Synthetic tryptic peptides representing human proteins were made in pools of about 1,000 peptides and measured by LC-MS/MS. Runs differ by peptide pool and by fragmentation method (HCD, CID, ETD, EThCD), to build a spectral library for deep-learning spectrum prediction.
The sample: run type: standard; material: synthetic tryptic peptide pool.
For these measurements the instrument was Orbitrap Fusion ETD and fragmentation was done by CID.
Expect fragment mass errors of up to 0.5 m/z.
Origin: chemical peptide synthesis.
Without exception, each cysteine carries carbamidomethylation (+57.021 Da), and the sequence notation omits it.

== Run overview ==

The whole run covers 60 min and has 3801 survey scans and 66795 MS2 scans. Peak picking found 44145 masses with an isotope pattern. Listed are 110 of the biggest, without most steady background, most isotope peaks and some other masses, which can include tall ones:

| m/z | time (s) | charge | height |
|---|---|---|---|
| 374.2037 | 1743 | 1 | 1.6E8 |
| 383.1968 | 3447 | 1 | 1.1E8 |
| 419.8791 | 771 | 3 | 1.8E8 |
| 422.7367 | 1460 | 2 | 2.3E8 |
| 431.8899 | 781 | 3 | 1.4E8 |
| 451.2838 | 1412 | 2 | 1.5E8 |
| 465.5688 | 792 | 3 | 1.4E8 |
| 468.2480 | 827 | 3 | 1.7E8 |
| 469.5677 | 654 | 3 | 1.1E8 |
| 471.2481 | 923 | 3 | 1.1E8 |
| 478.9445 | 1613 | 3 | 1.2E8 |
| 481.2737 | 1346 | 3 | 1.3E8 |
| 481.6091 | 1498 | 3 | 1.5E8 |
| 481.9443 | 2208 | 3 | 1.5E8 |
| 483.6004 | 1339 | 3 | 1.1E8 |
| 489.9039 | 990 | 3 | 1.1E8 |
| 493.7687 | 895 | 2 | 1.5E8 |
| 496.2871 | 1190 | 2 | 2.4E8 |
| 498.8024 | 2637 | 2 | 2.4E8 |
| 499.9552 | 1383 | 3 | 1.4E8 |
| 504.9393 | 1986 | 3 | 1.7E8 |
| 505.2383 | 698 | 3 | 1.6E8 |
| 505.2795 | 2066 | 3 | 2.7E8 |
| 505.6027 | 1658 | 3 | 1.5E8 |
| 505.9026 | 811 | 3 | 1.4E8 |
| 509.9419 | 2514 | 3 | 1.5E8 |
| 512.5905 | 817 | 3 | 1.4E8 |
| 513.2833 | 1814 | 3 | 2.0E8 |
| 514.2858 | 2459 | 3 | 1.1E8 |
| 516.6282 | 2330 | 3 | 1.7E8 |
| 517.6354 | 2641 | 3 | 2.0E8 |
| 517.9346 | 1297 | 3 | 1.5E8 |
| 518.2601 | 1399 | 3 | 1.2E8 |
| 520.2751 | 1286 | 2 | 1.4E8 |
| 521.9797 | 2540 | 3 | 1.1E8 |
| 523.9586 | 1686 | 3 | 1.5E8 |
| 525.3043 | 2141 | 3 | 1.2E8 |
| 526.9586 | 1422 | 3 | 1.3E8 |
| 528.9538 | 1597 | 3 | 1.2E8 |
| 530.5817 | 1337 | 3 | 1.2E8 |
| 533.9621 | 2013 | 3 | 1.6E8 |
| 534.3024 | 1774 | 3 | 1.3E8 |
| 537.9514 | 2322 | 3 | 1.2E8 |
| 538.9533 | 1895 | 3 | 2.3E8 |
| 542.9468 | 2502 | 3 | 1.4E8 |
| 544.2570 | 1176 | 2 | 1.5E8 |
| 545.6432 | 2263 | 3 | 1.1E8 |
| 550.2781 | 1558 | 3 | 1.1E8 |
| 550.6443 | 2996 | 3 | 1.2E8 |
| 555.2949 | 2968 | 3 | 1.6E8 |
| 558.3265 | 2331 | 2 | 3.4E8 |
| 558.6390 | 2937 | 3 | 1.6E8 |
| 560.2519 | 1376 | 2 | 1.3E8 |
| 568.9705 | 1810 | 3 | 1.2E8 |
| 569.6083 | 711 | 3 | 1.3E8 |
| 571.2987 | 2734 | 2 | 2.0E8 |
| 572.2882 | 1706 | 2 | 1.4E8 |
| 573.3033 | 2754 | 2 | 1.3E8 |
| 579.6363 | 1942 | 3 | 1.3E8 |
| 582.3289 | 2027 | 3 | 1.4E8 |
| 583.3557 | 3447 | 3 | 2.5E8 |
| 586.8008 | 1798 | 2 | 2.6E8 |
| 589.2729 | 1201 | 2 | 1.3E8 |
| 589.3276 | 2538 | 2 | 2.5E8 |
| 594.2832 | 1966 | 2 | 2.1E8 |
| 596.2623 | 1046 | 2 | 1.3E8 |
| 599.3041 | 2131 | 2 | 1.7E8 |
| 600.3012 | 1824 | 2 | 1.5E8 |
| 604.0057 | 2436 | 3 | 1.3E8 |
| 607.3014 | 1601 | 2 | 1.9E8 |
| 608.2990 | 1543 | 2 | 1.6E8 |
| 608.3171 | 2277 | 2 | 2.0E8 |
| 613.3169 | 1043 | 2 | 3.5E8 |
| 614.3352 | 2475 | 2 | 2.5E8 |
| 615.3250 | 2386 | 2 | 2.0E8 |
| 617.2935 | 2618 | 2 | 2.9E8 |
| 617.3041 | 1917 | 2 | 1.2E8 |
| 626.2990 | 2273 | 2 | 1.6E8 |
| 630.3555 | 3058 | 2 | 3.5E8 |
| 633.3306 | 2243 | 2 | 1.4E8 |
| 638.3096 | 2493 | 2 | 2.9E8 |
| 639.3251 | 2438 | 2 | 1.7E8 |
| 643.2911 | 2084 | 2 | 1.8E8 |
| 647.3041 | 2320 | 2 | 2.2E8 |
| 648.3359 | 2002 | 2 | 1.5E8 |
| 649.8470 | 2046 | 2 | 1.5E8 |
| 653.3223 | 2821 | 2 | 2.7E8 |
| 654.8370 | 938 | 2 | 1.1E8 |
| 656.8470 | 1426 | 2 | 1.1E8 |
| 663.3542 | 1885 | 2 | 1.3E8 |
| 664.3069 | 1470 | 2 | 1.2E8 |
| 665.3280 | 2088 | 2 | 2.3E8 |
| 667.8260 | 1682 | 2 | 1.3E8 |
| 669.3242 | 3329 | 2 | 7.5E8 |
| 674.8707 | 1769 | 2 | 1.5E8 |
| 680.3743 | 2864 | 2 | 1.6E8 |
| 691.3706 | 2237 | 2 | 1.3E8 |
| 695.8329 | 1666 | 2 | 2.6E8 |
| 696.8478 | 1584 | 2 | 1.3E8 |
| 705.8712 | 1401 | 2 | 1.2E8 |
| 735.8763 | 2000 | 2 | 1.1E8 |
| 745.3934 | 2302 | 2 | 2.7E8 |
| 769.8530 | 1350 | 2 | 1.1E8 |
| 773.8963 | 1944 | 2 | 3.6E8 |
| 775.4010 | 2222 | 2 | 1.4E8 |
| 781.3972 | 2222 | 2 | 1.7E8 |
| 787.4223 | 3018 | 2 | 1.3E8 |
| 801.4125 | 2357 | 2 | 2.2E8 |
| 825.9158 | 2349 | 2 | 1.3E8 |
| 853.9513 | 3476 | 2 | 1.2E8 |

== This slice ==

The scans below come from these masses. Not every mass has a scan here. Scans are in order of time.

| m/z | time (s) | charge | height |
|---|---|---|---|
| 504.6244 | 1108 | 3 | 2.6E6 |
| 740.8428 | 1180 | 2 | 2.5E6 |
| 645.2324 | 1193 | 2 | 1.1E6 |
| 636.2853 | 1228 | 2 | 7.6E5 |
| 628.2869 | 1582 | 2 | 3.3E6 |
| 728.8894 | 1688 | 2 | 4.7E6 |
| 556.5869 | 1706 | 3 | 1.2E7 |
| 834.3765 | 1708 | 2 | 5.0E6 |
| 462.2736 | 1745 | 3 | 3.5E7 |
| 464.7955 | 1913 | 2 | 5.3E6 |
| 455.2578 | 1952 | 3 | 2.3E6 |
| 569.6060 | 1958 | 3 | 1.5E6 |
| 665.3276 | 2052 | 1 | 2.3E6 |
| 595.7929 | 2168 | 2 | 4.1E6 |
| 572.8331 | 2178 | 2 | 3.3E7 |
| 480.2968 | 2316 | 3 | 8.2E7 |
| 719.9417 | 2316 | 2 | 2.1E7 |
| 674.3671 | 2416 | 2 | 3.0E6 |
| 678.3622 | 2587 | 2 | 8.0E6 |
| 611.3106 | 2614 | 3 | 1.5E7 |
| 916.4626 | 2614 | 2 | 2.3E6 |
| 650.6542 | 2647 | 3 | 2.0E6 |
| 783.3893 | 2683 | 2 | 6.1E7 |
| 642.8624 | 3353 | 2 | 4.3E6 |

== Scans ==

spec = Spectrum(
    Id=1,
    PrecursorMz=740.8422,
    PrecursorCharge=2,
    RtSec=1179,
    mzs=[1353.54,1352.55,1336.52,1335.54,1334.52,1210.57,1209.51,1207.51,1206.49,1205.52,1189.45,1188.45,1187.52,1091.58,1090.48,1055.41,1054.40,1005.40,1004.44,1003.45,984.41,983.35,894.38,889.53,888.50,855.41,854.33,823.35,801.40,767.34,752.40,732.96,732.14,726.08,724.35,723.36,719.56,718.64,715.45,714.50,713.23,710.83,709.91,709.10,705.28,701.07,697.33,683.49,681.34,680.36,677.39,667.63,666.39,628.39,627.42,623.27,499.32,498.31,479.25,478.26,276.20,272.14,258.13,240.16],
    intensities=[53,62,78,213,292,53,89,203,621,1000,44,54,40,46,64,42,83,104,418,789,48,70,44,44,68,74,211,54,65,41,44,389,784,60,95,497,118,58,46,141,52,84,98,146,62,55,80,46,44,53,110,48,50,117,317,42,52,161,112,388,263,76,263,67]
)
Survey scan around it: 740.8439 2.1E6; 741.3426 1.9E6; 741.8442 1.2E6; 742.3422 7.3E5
Putative peptide: RDLLESSSDSDEK
Match confidence: secure, 99%
Next best: -
Fragment ions: 276.20 = y2+, 478.26 = y4+, 680.36 = y6+, 767.34 = y7+, 854.33 = y8+, 983.35 = y9+, 1209.51 = y11+, 272.14 = b2+, 498.31 = b4+, 627.42 = b5+, 714.50 = b6+, 801.40 = b7+, 888.50 = b8+, 1003.45 = b9+, 1090.48 = b10+, 1205.52 = b11+, 1334.52 = b12+, 258.13 = y2-H2O+, 697.33 = b6-NH3+, 1187.52 = b11-H2O+, 1188.45 = b11-NH3+, 732.14 = precursor-H2O++, 479.25 = y4+ M+1, 499.32 = b4+ M+1, 628.39 = b5+ M+1, 715.45 = b6+ M+1, 855.41 = y8+ M+1, 889.53 = b8+ M+1, 984.41 = y9+ M+1, 1004.44 = b9+ M+1, 1091.58 = b10+ M+1, 1189.45 = b11-NH3+ M+1, 1206.49 = b11+ M+1, 1210.57 = y11+ M+1, 1335.54 = b12+ M+1

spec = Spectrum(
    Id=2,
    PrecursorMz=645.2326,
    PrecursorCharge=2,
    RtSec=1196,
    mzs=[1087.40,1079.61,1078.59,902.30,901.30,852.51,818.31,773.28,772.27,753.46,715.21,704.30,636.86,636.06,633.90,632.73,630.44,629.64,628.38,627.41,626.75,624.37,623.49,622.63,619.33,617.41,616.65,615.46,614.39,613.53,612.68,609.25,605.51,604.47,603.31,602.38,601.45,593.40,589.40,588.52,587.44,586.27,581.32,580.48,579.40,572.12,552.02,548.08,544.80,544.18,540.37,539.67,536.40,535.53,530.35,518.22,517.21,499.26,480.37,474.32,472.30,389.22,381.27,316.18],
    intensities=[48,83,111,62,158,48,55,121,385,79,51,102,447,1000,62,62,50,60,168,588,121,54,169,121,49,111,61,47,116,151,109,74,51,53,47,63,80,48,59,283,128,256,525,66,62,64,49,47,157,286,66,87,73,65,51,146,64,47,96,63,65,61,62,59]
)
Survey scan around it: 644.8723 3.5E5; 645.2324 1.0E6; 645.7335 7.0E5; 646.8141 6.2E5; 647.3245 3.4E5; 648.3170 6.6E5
Putative peptide: SDWEGEGEEDH
Match confidence: secure, 99%
Next best: -
Fragment ions: 586.27 = y5+, 715.21 = y6+, 772.27 = y7+, 901.30 = y8+, 1087.40 = y9+, 544.18 = y9++, 389.22 = b3+, 518.22 = b4+, 704.30 = b6+, 636.06 = precursor-H2O++, 587.44 = y5+ M+1, 773.28 = y7+ M+1, 902.30 = y8+ M+1

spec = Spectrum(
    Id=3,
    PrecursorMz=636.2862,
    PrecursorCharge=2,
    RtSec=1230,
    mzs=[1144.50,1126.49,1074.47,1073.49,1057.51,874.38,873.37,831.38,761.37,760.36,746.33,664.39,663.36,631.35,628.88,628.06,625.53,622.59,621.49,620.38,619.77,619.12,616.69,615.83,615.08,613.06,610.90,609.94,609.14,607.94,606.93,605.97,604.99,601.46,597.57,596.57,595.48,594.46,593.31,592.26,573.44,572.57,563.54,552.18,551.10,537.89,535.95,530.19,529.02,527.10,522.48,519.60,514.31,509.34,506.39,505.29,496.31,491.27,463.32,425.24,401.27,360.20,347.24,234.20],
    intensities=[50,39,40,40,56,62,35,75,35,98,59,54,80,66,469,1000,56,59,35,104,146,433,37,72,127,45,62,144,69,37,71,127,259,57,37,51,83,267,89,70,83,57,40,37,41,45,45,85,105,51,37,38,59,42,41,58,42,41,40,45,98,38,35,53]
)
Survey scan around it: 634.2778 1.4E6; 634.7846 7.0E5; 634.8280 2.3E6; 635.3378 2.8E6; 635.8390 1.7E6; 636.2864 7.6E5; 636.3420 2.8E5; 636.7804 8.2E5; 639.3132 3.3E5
Putative peptide: QSMDM[+15.9949]GTSALSK
Match confidence: favoured, 75%
Next best: QSM[+15.9949]DMGTSALSK (outside chance, 25%)
Fragment ions under the best match: 234.20 = y2+, 505.29 = y5+, 663.36 = y7+, 529.02 = y10++, 609.14 = b5+, 401.27 = y4-NH3+, 1126.49 = y11-NH3+, 592.26 = b5-NH3+, 628.06 = precursor-NH3++

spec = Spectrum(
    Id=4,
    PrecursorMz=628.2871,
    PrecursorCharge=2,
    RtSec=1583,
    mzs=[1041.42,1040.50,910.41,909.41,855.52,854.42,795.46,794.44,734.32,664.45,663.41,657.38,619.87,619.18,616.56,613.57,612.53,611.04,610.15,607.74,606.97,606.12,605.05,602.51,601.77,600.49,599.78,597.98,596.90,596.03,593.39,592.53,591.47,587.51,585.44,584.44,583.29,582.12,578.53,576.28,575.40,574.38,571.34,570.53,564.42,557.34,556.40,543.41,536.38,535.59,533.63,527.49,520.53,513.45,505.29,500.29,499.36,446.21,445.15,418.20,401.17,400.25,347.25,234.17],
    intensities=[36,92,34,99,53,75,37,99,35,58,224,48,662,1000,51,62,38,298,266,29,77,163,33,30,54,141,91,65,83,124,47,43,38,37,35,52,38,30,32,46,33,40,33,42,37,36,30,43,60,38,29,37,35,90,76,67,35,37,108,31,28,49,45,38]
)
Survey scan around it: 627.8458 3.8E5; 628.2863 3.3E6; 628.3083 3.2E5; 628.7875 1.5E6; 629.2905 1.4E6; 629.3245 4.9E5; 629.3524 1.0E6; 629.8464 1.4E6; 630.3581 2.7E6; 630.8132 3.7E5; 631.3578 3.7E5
Putative peptide: QSMDMGTSALSK
Match confidence: secure, 99%
Next best: -
Fragment ions: 234.17 = y2+, 418.20 = y4+, 505.29 = y5+, 663.41 = y7+, 794.44 = y8+, 1040.50 = y10+, 400.25 = y4-H2O+, 445.15 = b4-NH3+, 576.28 = b5-NH3+, 734.32 = b7-NH3+, 909.41 = y9+ or b9+, 619.18 = precursor-H2O++, 446.21 = b4-NH3+ M+1, 664.45 = y7+ M+1, 795.46 = y8+ M+1, 1041.42 = y10+ M+1

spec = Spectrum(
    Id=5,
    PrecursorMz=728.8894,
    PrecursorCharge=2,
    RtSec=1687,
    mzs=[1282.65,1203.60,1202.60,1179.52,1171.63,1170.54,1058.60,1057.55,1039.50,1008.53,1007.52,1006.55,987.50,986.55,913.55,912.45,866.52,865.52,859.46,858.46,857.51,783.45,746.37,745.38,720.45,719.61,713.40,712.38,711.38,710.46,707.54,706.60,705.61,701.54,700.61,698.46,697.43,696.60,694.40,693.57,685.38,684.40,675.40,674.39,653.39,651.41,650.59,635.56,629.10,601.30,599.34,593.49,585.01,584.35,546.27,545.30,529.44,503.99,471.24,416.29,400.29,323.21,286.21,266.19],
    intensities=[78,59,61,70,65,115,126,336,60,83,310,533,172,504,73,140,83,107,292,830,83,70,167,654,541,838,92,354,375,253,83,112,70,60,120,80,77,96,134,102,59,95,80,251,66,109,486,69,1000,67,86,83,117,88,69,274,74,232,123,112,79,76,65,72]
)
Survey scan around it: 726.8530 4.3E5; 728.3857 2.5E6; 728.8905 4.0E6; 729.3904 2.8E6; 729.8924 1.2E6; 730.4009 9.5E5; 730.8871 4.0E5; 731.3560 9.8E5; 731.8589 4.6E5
Putative peptide: AEAQAKLAEEQLR
Match confidence: secure, 99%
Next best: -
Fragment ions: 416.29 = y3+, 545.30 = y4+, 674.39 = y5+, 745.38 = y6+, 858.46 = y7+, 986.55 = y8+, 1057.55 = y9+, 529.44 = y9++, 593.49 = y10++, 629.10 = y11++, 693.57 = y12++, 400.29 = b4+, 471.24 = b5+, 599.34 = b6+, 783.45 = b8+, 912.45 = b9+, 1282.65 = b12+, 1039.50 = y9-H2O+, 584.35 = y10-H2O++, 694.40 = b7-H2O+, 684.40 = a7+ or y12-H2O++, 719.61 = precursor-H2O++, 546.27 = y4+ M+1, 675.40 = y5+ M+1, 746.37 = y6+ M+1, 859.46 = y7+ M+1, 913.55 = b9+ M+1, 987.50 = y8+ M+1, 1058.60 = y9+ M+1

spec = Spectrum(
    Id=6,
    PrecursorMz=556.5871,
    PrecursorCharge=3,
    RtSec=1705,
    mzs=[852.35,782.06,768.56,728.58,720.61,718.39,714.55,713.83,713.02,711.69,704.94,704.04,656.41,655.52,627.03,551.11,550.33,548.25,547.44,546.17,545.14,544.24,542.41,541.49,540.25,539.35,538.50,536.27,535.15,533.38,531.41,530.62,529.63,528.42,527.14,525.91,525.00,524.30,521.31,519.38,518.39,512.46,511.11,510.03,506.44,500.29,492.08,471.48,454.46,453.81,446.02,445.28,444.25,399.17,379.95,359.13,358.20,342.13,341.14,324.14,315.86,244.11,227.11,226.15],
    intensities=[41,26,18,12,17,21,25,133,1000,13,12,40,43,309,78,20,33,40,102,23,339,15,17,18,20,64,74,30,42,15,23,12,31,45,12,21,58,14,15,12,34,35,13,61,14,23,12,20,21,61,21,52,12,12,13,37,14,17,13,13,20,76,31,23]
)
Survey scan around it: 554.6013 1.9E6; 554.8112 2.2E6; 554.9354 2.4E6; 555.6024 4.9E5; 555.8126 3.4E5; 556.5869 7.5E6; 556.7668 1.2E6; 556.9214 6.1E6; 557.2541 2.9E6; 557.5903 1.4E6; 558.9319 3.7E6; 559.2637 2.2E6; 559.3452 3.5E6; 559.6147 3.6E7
Putative peptide: DQDGFSEMQGERLR
Match confidence: secure, 99%
Next best: -
Fragment ions: 445.28 = y7++, 627.03 = y10++, 655.52 = y11++, 713.02 = y12++, 244.11 = b2+, 359.13 = b3+, 226.15 = b2-H2O+, 227.11 = b2-NH3+, 545.14 = b5-H2O+

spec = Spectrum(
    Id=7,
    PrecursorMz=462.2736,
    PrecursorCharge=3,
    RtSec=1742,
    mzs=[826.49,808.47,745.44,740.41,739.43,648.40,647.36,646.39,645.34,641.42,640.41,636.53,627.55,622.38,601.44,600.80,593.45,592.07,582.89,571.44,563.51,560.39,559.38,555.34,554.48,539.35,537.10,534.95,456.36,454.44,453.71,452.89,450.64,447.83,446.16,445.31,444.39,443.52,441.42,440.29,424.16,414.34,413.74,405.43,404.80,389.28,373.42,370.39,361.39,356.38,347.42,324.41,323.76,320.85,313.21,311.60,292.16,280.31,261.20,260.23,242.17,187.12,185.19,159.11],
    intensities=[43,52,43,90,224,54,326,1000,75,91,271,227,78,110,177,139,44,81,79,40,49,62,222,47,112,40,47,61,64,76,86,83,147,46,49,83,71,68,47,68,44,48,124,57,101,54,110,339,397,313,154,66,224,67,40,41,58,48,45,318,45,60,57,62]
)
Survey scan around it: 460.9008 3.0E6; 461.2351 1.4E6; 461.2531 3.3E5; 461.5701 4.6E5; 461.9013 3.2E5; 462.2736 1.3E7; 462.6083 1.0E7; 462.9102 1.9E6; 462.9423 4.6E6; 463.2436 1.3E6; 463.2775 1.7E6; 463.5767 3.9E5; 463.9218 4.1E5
Putative peptide: not identified

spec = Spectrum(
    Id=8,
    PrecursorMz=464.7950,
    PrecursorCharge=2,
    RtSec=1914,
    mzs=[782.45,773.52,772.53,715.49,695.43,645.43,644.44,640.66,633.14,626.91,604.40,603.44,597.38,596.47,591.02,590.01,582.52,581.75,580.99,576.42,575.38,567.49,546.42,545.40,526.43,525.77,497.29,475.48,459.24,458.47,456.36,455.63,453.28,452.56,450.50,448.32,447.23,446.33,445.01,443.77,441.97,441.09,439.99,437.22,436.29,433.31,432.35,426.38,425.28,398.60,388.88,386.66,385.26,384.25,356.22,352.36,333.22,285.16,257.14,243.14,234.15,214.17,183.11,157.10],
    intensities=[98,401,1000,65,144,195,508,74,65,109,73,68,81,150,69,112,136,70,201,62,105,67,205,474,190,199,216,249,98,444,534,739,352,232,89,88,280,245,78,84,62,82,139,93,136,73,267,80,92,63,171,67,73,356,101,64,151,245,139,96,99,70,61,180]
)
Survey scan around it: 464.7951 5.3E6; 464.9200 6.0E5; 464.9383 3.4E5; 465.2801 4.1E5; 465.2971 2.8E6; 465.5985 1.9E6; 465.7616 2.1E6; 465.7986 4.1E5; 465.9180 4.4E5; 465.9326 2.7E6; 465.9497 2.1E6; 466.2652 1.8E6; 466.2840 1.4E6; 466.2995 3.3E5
Putative peptide: GVGAVLVVSK
Match confidence: secure, 99%
Next best: -
Fragment ions: 234.15 = y2+, 333.22 = y3+, 432.35 = y4+, 545.40 = y5+, 644.44 = y6+, 715.49 = y7+, 772.53 = y8+, 436.29 = y9++, 157.10 = b2+, 214.17 = b3+, 285.16 = b4+, 384.25 = b5+, 497.29 = b6+, 596.47 = b7+, 695.43 = b8+, 782.45 = b9+, 257.14 = a4+, 356.22 = a5+, 455.63 = precursor-H2O++, 385.26 = b5+ M+1, 433.31 = y4+ M+1, 546.42 = y5+ M+1, 645.43 = y6+ M+1, 773.52 = y8+ M+1

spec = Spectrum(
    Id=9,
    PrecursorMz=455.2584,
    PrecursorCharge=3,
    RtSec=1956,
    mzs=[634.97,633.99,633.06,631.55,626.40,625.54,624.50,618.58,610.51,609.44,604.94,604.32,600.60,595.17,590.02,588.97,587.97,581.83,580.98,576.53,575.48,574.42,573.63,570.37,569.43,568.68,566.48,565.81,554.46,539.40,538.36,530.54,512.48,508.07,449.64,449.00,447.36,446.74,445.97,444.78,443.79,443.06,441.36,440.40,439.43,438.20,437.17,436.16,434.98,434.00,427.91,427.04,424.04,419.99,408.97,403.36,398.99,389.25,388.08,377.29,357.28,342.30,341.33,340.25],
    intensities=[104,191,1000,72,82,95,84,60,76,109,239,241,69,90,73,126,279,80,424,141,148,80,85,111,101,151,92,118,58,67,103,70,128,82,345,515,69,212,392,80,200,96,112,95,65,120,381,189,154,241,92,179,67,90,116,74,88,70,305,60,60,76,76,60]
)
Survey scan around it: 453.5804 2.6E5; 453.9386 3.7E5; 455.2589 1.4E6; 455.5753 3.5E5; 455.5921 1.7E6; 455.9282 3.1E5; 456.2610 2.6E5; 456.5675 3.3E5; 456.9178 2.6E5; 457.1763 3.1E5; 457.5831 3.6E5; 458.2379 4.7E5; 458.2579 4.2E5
Putative peptide: VARKGGGLAGVGGGAH
Match confidence: probable, 90%
Next best: -
Fragment ions: 633.06 = y15++, 604.94 = b15++, 512.48 = b12++ or b5+, 449.64 = precursor-H2O+++

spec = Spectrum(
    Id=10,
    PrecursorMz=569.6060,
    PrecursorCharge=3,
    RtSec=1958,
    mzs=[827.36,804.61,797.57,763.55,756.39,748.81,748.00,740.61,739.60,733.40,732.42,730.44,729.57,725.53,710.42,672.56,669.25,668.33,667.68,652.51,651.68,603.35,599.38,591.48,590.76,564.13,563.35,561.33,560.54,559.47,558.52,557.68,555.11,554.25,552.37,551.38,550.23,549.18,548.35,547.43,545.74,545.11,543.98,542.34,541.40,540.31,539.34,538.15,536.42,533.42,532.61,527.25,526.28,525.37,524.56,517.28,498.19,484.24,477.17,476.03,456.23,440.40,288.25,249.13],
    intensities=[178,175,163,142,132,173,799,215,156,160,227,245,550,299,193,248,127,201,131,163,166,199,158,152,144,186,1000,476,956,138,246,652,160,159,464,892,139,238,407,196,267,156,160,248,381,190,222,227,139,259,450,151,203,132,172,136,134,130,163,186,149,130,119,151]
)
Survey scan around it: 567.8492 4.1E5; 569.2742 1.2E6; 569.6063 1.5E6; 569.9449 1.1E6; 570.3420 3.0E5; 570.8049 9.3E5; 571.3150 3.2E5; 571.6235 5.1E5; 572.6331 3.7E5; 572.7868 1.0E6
Putative peptide: none found

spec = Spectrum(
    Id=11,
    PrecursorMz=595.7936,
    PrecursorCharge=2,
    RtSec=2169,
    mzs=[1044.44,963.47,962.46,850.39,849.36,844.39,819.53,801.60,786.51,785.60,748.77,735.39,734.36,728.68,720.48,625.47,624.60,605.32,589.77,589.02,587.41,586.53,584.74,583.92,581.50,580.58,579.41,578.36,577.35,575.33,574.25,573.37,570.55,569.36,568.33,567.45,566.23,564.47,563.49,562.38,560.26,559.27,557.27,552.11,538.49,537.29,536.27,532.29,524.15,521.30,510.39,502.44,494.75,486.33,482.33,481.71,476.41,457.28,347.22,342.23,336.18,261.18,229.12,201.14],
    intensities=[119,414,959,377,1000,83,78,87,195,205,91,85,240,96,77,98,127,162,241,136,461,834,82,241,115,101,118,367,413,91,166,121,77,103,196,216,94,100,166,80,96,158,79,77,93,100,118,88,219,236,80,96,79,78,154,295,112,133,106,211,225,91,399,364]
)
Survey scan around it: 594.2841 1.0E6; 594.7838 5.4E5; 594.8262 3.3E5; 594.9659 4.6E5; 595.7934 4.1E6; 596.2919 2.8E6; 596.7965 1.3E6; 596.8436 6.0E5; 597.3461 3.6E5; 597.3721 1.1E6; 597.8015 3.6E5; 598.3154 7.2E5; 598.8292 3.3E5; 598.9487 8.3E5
Putative peptide: DLLDEEESLK
Match confidence: secure, 99%
Next best: -
Fragment ions: 347.22 = y3+, 476.41 = y4+, 605.32 = y5+, 734.36 = y6+, 849.36 = y7+, 962.46 = y8+, 481.71 = y8++, 229.12 = b2+, 342.23 = b3+, 457.28 = b4+, 844.39 = b7+, 1044.44 = b9+, 201.14 = a2+, 586.53 = precursor-H2O++, 735.39 = y6+ M+1, 850.39 = y7+ M+1, 963.47 = y8+ M+1

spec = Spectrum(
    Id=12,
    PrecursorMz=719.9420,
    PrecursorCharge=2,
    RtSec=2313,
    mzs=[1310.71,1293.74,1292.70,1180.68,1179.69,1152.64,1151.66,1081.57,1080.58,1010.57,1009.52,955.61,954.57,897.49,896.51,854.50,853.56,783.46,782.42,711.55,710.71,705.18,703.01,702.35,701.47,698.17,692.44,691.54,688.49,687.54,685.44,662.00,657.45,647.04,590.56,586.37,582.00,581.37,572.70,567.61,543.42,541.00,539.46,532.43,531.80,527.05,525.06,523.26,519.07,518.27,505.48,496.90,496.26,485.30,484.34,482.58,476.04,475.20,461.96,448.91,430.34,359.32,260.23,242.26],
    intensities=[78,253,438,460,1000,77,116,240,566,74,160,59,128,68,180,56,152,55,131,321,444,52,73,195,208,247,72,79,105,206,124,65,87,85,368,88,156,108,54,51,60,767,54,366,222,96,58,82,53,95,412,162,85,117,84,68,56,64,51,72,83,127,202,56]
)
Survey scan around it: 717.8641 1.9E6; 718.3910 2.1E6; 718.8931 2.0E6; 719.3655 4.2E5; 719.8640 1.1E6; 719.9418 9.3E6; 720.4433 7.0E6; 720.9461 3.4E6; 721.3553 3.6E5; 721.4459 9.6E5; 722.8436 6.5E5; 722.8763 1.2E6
Putative peptide: GSALRTPVNLAVLK
Match confidence: secure, 99%
Next best: -
Fragment ions: 260.23 = y2+, 359.32 = y3+, 430.34 = y4+, 543.42 = y5+, 657.45 = y6+, 853.56 = y8+, 954.57 = y9+, 691.54 = y13++, 485.30 = b5+, 586.37 = b6+, 782.42 = b8+, 896.51 = b9+, 448.91 = b9++, 1009.52 = b10+, 505.48 = b10++, 1080.58 = b11+, 541.00 = b11++, 1179.69 = b12+, 590.56 = b12++, 1292.70 = b13+, 647.04 = b13++, 242.26 = y2-H2O+, 1151.66 = a12+, 710.71 = precursor-H2O++, 783.46 = b8+ M+1, 854.50 = y8+ M+1, 897.49 = b9+ M+1, 955.61 = y9+ M+1, 1010.57 = b10+ M+1, 1081.57 = b11+ M+1, 1180.68 = b12+ M+1, 1293.74 = b13+ M+1

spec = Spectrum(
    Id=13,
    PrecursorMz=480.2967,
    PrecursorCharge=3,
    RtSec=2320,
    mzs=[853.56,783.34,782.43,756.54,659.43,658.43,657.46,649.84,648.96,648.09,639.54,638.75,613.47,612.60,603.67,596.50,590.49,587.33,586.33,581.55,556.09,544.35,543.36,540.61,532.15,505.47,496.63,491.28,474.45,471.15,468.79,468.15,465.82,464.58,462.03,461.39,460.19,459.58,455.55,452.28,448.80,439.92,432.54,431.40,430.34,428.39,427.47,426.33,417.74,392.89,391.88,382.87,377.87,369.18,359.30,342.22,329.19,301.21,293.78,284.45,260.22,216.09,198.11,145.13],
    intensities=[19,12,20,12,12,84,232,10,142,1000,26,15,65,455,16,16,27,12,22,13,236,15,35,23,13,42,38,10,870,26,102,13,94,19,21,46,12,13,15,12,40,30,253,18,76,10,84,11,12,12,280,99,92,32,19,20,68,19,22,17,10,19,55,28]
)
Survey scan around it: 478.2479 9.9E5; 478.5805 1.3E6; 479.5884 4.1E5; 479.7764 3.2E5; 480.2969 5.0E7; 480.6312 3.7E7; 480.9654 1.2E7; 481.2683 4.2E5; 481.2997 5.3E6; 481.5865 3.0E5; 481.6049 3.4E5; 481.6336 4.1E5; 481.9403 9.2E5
The same neutral mass as scan 12, at another charge and at about the same time. Recurring here: scan 12's b6+, b8+, b9++, b10++, b12++, y4+, y5+ and y6+.
Putative peptide: GSALRTPVNLAVLK
Match confidence: secure, 99%
Next best: -
Fragment ions: 430.34 = y4+, 543.36 = y5+, 657.46 = y6+, 427.47 = y8++, 556.09 = y10++, 612.60 = y11++, 648.09 = y12++, 432.54 = y12+++, 145.13 = b2+, 329.19 = b4+, 586.33 = b6+, 293.78 = b6++, 782.43 = b8+, 391.88 = b8++, 448.80 = b9++, 505.47 = b10++, 590.49 = b12++, 468.79 = y9-H2O++, 198.11 = b3-H2O+, 382.87 = b8-H2O++, 439.92 = b9-H2O++, 474.45 = precursor-H2O+++, 431.40 = y4+ M+1, 544.35 = y5+ M+1, 587.33 = b6+ M+1, 658.43 = y6+ M+1, 783.34 = b8+ M+1

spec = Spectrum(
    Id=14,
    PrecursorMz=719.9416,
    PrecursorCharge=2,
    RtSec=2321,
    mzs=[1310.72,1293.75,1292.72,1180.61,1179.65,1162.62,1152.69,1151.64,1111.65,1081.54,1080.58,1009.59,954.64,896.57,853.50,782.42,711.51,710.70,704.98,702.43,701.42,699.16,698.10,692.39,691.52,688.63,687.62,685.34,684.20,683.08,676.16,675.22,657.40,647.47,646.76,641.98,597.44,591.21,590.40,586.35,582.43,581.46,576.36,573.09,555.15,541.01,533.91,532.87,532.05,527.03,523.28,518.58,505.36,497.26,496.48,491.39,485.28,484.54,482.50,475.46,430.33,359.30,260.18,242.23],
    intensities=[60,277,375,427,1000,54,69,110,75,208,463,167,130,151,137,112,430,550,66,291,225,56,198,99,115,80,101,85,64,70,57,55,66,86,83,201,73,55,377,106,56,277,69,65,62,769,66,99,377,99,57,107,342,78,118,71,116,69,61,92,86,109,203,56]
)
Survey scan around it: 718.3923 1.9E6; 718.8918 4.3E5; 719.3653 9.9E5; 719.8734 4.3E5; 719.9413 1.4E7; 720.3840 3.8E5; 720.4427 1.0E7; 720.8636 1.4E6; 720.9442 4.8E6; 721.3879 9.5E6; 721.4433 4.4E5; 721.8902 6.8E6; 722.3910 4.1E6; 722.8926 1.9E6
Same neutral mass as scan 13, at another charge and at about the same time. Shared peaks include that scan's b6+, b8+, b10++, b12++, y4+ and y6+.
Putative peptide: GSALRTPVNLAVLK
Match confidence: secure, 99%
Next best: -
Fragment ions: 260.18 = y2+, 359.30 = y3+, 430.33 = y4+, 657.40 = y6+, 853.50 = y8+, 954.64 = y9+, 691.52 = y13++, 485.28 = b5+, 586.35 = b6+, 782.42 = b8+, 896.57 = b9+, 1009.59 = b10+, 505.36 = b10++, 1080.58 = b11+, 541.01 = b11++, 1179.65 = b12+, 590.40 = b12++, 1292.72 = b13+, 242.23 = y2-H2O+, 1162.62 = b12-NH3+, 1151.64 = a12+, 710.70 = precursor-H2O++, 1081.54 = b11+ M+1, 1180.61 = b12+ M+1, 1293.75 = b13+ M+1

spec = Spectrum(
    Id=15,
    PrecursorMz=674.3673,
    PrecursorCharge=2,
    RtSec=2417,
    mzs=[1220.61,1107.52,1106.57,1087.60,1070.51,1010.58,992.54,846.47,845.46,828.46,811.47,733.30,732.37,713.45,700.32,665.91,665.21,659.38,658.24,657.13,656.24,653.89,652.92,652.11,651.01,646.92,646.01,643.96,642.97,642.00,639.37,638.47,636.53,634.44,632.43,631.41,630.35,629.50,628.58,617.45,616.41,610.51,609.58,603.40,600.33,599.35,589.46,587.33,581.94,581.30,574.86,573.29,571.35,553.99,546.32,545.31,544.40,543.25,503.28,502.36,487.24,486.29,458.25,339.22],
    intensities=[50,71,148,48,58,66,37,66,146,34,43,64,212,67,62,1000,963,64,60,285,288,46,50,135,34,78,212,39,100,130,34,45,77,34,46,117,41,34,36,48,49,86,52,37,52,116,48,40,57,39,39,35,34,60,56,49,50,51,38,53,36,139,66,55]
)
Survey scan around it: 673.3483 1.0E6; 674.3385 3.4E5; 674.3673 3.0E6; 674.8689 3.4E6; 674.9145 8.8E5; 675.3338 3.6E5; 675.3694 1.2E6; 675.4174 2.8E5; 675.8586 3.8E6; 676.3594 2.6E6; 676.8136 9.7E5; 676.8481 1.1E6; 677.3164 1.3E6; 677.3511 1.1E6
Putative peptide: QIGGFLTEQLNK
Match confidence: secure, 99%
Next best: -
Fragment ions: 502.36 = y4+, 631.41 = y5+, 732.37 = y6+, 845.46 = y7+, 992.54 = y8+, 1106.57 = y10+, 610.51 = y11++, 503.28 = b5+, 616.41 = b6+, 846.47 = b8+, 1087.60 = b10+, 339.22 = b4-NH3+, 486.29 = b5-NH3+, 599.35 = b6-NH3+, 700.32 = b7-NH3+, 1070.51 = b10-NH3+, 665.21 = precursor-H2O++, 487.24 = b5-NH3+ M+1, 600.33 = b6-NH3+ M+1, 632.43 = y5+ M+1, 733.30 = y6+ M+1, 1107.52 = y10+ M+1

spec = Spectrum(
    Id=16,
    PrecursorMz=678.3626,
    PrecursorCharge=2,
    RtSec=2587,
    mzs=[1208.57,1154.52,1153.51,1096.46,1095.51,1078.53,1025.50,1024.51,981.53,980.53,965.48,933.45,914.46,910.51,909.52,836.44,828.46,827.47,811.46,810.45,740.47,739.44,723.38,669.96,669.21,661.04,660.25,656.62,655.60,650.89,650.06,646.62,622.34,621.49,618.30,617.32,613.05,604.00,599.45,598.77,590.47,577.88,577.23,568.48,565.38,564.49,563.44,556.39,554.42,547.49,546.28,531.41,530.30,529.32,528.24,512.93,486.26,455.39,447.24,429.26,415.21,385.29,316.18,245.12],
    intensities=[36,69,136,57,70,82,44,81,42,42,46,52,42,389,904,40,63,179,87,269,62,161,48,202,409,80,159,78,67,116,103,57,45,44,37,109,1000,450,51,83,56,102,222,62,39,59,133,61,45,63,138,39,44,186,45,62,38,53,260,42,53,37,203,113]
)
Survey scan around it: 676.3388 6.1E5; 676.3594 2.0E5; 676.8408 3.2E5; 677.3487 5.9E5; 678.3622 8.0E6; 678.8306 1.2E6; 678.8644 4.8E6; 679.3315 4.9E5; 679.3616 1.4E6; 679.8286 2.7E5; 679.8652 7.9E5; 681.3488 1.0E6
Putative peptide: DRLGSPLAVDEAL
Match confidence: secure, 99%
Next best: -
Fragment ions: 447.24 = y4+, 546.28 = y5+, 617.32 = y6+, 827.47 = y8+, 914.46 = y9+, 385.29 = b3+, 529.32 = b5+, 739.44 = b7+, 810.45 = b8+, 909.52 = b9+, 1024.51 = b10+, 1153.51 = b11+, 577.23 = b11++, 613.05 = b12++, 429.26 = y4-H2O+, 528.24 = y5-H2O+, 604.00 = b12-H2O++, 669.21 = precursor-H2O++, 530.30 = b5+ M+1, 618.30 = y6+ M+1, 740.47 = b7+ M+1, 811.46 = b8+ M+1, 828.46 = y8+ M+1, 910.51 = b9+ M+1, 1025.50 = b10+ M+1, 1154.52 = b11+ M+1

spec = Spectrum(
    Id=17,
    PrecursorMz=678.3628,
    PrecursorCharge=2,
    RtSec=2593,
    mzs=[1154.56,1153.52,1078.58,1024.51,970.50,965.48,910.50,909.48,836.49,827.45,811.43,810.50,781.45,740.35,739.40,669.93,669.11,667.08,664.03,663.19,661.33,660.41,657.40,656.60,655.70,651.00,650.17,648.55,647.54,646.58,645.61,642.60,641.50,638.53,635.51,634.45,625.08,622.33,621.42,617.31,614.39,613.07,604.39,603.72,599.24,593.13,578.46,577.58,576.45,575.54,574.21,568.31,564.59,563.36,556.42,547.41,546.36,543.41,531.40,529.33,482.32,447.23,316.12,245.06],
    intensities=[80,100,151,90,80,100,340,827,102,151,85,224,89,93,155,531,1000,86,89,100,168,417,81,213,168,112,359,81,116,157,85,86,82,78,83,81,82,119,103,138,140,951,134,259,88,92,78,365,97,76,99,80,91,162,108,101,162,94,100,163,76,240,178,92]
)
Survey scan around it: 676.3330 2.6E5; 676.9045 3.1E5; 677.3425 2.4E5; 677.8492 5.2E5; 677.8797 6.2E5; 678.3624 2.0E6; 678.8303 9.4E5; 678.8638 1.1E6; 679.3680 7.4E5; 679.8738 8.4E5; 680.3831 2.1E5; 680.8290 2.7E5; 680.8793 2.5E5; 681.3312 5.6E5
The same precursor as scan 16 and at about the same time. The peaks in common include scan 16's b10+, b11+, b11++, b12++, y4+, y5+, y6+ and y8+.
Putative peptide: DRLGSPLAVDEAL
Match confidence: secure, 99%
Next best: -
Fragment ions: 447.23 = y4+, 546.36 = y5+, 617.31 = y6+, 827.45 = y8+, 529.33 = b5+, 739.40 = b7+, 810.50 = b8+, 909.48 = b9+, 1024.51 = b10+, 1153.52 = b11+, 577.58 = b11++, 613.07 = b12++, 568.31 = b11-H2O++, 669.11 = precursor-H2O++, 740.35 = b7+ M+1, 811.43 = b8+ M+1, 910.50 = b9+ M+1, 1154.56 = b11+ M+1

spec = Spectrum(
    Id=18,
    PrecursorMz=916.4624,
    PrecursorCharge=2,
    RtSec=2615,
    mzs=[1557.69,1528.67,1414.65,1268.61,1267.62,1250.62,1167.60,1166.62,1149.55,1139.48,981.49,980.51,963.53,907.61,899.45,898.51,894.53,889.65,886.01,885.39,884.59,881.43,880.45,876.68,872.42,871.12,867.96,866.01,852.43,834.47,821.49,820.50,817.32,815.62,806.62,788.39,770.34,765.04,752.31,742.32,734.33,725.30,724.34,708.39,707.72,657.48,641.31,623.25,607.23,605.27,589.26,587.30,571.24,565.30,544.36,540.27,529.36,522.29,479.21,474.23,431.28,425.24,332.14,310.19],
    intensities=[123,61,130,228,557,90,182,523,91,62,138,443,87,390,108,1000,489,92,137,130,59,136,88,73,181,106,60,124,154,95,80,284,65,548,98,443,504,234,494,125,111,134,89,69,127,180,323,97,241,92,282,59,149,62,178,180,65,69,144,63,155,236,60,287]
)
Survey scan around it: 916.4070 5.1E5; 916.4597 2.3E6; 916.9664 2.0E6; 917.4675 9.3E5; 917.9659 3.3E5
Putative peptide: TTTNFTWCYLLRQK
Match confidence: secure, 99%
Next best: -
Fragment ions: 431.28 = y3+, 544.36 = y4+, 657.48 = y5+, 820.50 = y6+, 980.51 = y7+, 1166.62 = y8+, 1267.62 = y9+, 1414.65 = y10+, 1528.67 = y11+, 765.04 = y11++, 815.62 = y12++, 866.01 = y13++, 565.30 = b5+, 852.43 = b7+, 1557.69 = b12+, 963.53 = y7-NH3+, 1149.55 = y8-NH3+, 1250.62 = y9-NH3+, 834.47 = b7-H2O+ or b13-H2O++, 907.61 = precursor-H2O++, 821.49 = y6+ M+1, 981.49 = y7+ M+1, 1167.60 = y8+ M+1, 1268.61 = y9+ M+1

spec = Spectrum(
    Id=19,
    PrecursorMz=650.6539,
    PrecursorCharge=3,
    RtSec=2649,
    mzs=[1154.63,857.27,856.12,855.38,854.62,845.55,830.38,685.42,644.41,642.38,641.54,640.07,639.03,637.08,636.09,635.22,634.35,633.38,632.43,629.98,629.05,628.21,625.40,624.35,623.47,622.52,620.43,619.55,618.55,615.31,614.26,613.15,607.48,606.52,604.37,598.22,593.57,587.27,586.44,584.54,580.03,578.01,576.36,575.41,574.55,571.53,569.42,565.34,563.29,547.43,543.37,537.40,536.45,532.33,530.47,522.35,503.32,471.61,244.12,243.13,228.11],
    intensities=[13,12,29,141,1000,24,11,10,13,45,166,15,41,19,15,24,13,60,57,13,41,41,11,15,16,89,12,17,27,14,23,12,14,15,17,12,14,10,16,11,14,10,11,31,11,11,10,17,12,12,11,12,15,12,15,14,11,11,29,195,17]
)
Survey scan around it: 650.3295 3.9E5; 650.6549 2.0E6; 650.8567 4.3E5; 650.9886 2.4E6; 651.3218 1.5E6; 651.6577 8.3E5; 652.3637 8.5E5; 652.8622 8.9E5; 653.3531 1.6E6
Putative peptide: DTHEASFLSALYMHAKK via the M+1 peak
Match confidence: outside chance, 25%
Next best: something else (favoured, 75%)
Fragment ions: 614.26 = y5+, 641.54 = b6+, 642.38 = b6+ M+1

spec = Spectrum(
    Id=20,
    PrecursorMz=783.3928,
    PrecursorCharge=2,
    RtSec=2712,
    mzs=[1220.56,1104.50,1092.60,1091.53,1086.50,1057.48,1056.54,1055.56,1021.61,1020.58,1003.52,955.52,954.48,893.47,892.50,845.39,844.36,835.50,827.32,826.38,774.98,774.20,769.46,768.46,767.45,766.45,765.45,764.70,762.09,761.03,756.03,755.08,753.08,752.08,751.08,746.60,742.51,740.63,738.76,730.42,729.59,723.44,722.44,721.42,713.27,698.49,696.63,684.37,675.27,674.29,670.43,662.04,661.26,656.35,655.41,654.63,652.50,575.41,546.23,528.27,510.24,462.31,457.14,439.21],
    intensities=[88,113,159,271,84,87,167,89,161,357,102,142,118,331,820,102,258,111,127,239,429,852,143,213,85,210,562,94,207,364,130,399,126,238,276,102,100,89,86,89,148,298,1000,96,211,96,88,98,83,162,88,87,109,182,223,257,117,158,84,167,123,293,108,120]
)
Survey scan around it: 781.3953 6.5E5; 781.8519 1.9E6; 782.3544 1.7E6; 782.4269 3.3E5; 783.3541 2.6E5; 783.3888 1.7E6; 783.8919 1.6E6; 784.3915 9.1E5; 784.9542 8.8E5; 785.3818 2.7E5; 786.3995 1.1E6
Putative peptide: EDTEAQGIFIDLSK
Match confidence: secure, 99%
Next best: -
Fragment ions: 462.31 = y4+, 575.41 = y5+, 722.44 = y6+, 835.50 = y7+, 892.50 = y8+, 1020.58 = y9+, 1091.53 = y10+, 1220.56 = y11+, 546.23 = b5+, 674.29 = b6+, 844.36 = b8+, 1104.50 = b10+, 1003.52 = y9-NH3+, 457.14 = b4-H2O+, 528.27 = b5-H2O+, 713.27 = b7-H2O+, 826.38 = b8-H2O+, 1086.50 = b10-H2O+, 774.20 = precursor-H2O++, 675.27 = b6+ M+1, 723.44 = y6+ M+1, 845.39 = b8+ M+1, 893.47 = y8+ M+1, 1021.61 = y9+ M+1, 1092.60 = y10+ M+1

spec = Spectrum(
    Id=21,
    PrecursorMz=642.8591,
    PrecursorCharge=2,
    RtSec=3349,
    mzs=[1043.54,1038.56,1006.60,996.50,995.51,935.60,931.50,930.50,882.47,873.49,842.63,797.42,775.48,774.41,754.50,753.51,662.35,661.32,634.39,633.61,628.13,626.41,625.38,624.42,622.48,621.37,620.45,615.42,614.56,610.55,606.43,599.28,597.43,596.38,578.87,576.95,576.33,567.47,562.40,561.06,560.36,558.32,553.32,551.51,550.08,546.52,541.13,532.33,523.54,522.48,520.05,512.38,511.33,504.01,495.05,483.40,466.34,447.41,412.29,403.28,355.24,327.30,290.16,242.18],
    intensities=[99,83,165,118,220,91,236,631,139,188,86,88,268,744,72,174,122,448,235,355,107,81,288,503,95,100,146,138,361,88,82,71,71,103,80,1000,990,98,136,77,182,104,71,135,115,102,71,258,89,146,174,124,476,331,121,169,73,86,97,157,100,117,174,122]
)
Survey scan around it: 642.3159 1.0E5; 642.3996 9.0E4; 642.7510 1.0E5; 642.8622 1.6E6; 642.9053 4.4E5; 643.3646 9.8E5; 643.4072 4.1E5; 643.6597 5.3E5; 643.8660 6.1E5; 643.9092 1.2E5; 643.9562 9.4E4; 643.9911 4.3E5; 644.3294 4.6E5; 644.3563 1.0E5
Putative peptide: AGLLGVLEELRD
Match confidence: probable, 90%
Next best: -
Fragment ions: 290.16 = y2+, 403.28 = y3+, 532.33 = y4+, 661.32 = y5+, 774.41 = y6+, 873.49 = y7+, 930.50 = y8+, 1043.54 = y9+, 522.48 = y9++, 578.87 = y10++, 242.18 = b3+, 355.24 = b4+, 412.29 = b5+, 511.33 = b6+, 624.42 = b7+, 753.51 = b8+, 882.47 = b9+, 995.51 = b10+, 576.33 = b11++, 606.43 = b7-H2O+, 327.30 = a4+, 596.38 = a7+, 633.61 = precursor-H2O++, 512.38 = b6+ M+1, 662.35 = y5+ M+1, 754.50 = b8+ M+1, 775.48 = y6+ M+1, 931.50 = y8+ M+1, 996.50 = b10+ M+1

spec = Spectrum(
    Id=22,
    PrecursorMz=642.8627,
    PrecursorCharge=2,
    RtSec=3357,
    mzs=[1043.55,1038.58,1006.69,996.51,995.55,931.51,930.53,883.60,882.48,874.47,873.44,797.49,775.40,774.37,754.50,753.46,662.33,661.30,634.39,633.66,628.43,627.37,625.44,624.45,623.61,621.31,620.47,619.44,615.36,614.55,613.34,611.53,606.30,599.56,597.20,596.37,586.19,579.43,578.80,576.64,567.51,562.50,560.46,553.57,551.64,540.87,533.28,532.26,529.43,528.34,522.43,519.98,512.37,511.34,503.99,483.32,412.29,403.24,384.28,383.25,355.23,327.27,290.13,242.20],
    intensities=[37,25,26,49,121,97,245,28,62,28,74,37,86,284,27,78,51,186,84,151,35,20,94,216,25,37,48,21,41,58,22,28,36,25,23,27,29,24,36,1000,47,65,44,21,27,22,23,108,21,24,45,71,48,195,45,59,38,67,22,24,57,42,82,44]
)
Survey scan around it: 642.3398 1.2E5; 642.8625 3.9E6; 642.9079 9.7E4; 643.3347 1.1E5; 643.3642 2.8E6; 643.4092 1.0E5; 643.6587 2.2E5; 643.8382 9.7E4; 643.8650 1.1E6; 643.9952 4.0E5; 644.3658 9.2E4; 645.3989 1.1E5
The same precursor as scan 21 and at about the same time. Shared peaks include that scan's y2+, y3+, y4+, y5+, y6+, y7+, y8+ and y9+.
Putative peptide: AGLLGVLEELRD
Match confidence: secure, 99%
Next best: -
Fragment ions: 290.13 = y2+, 403.24 = y3+, 532.26 = y4+, 661.30 = y5+, 774.37 = y6+, 873.44 = y7+, 930.53 = y8+, 1043.55 = y9+, 242.20 = b3+, 355.23 = b4+, 412.29 = b5+, 511.34 = b6+, 624.45 = b7+, 753.46 = b8+, 882.48 = b9+, 995.55 = b10+, 576.64 = b11++, 606.30 = b7-H2O+, 327.27 = a4+, 483.32 = a6+, 596.37 = a7+, 633.66 = precursor-H2O++, 512.37 = b6+ M+1, 533.28 = y4+ M+1, 625.44 = b7+ M+1, 662.33 = y5+ M+1, 754.50 = b8+ M+1, 775.40 = y6+ M+1, 874.47 = y7+ M+1, 883.60 = b9+ M+1, 931.51 = y8+ M+1, 996.51 = b10+ M+1

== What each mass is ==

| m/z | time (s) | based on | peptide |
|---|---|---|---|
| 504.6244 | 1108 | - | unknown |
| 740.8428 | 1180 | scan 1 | RDLLESSSDSDEK |
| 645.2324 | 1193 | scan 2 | SDWEGEGEEDH |
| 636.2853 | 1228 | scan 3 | QSMDM[+15.9949]GTSALSK (site uncertain) |
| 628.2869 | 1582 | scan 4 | QSMDMGTSALSK |
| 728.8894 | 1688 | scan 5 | AEAQAKLAEEQLR |
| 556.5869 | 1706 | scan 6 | DQDGFSEMQGERLR |
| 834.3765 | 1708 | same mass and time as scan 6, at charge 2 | DQDGFSEMQGERLR |
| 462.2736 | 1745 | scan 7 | unknown |
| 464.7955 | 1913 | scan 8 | GVGAVLVVSK |
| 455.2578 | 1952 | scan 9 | VARKGGGLAGVGGGAH |
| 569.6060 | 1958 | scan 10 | unknown |
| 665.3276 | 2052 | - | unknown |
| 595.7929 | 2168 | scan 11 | DLLDEEESLK |
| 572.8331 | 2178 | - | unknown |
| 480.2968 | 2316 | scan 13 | GSALRTPVNLAVLK |
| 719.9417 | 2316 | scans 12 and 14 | GSALRTPVNLAVLK |
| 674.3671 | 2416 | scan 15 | QIGGFLTEQLNK |
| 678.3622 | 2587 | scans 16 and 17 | DRLGSPLAVDEAL |
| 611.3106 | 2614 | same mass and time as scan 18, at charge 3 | TTTNFTWCYLLRQK |
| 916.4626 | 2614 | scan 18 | TTTNFTWCYLLRQK |
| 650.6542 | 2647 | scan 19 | DTHEASFLSALYMHAKK via the M+1 peak (only a guess) |
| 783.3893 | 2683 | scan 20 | EDTEAQGIFIDLSK |
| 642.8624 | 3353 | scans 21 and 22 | AGLLGVLEELRD |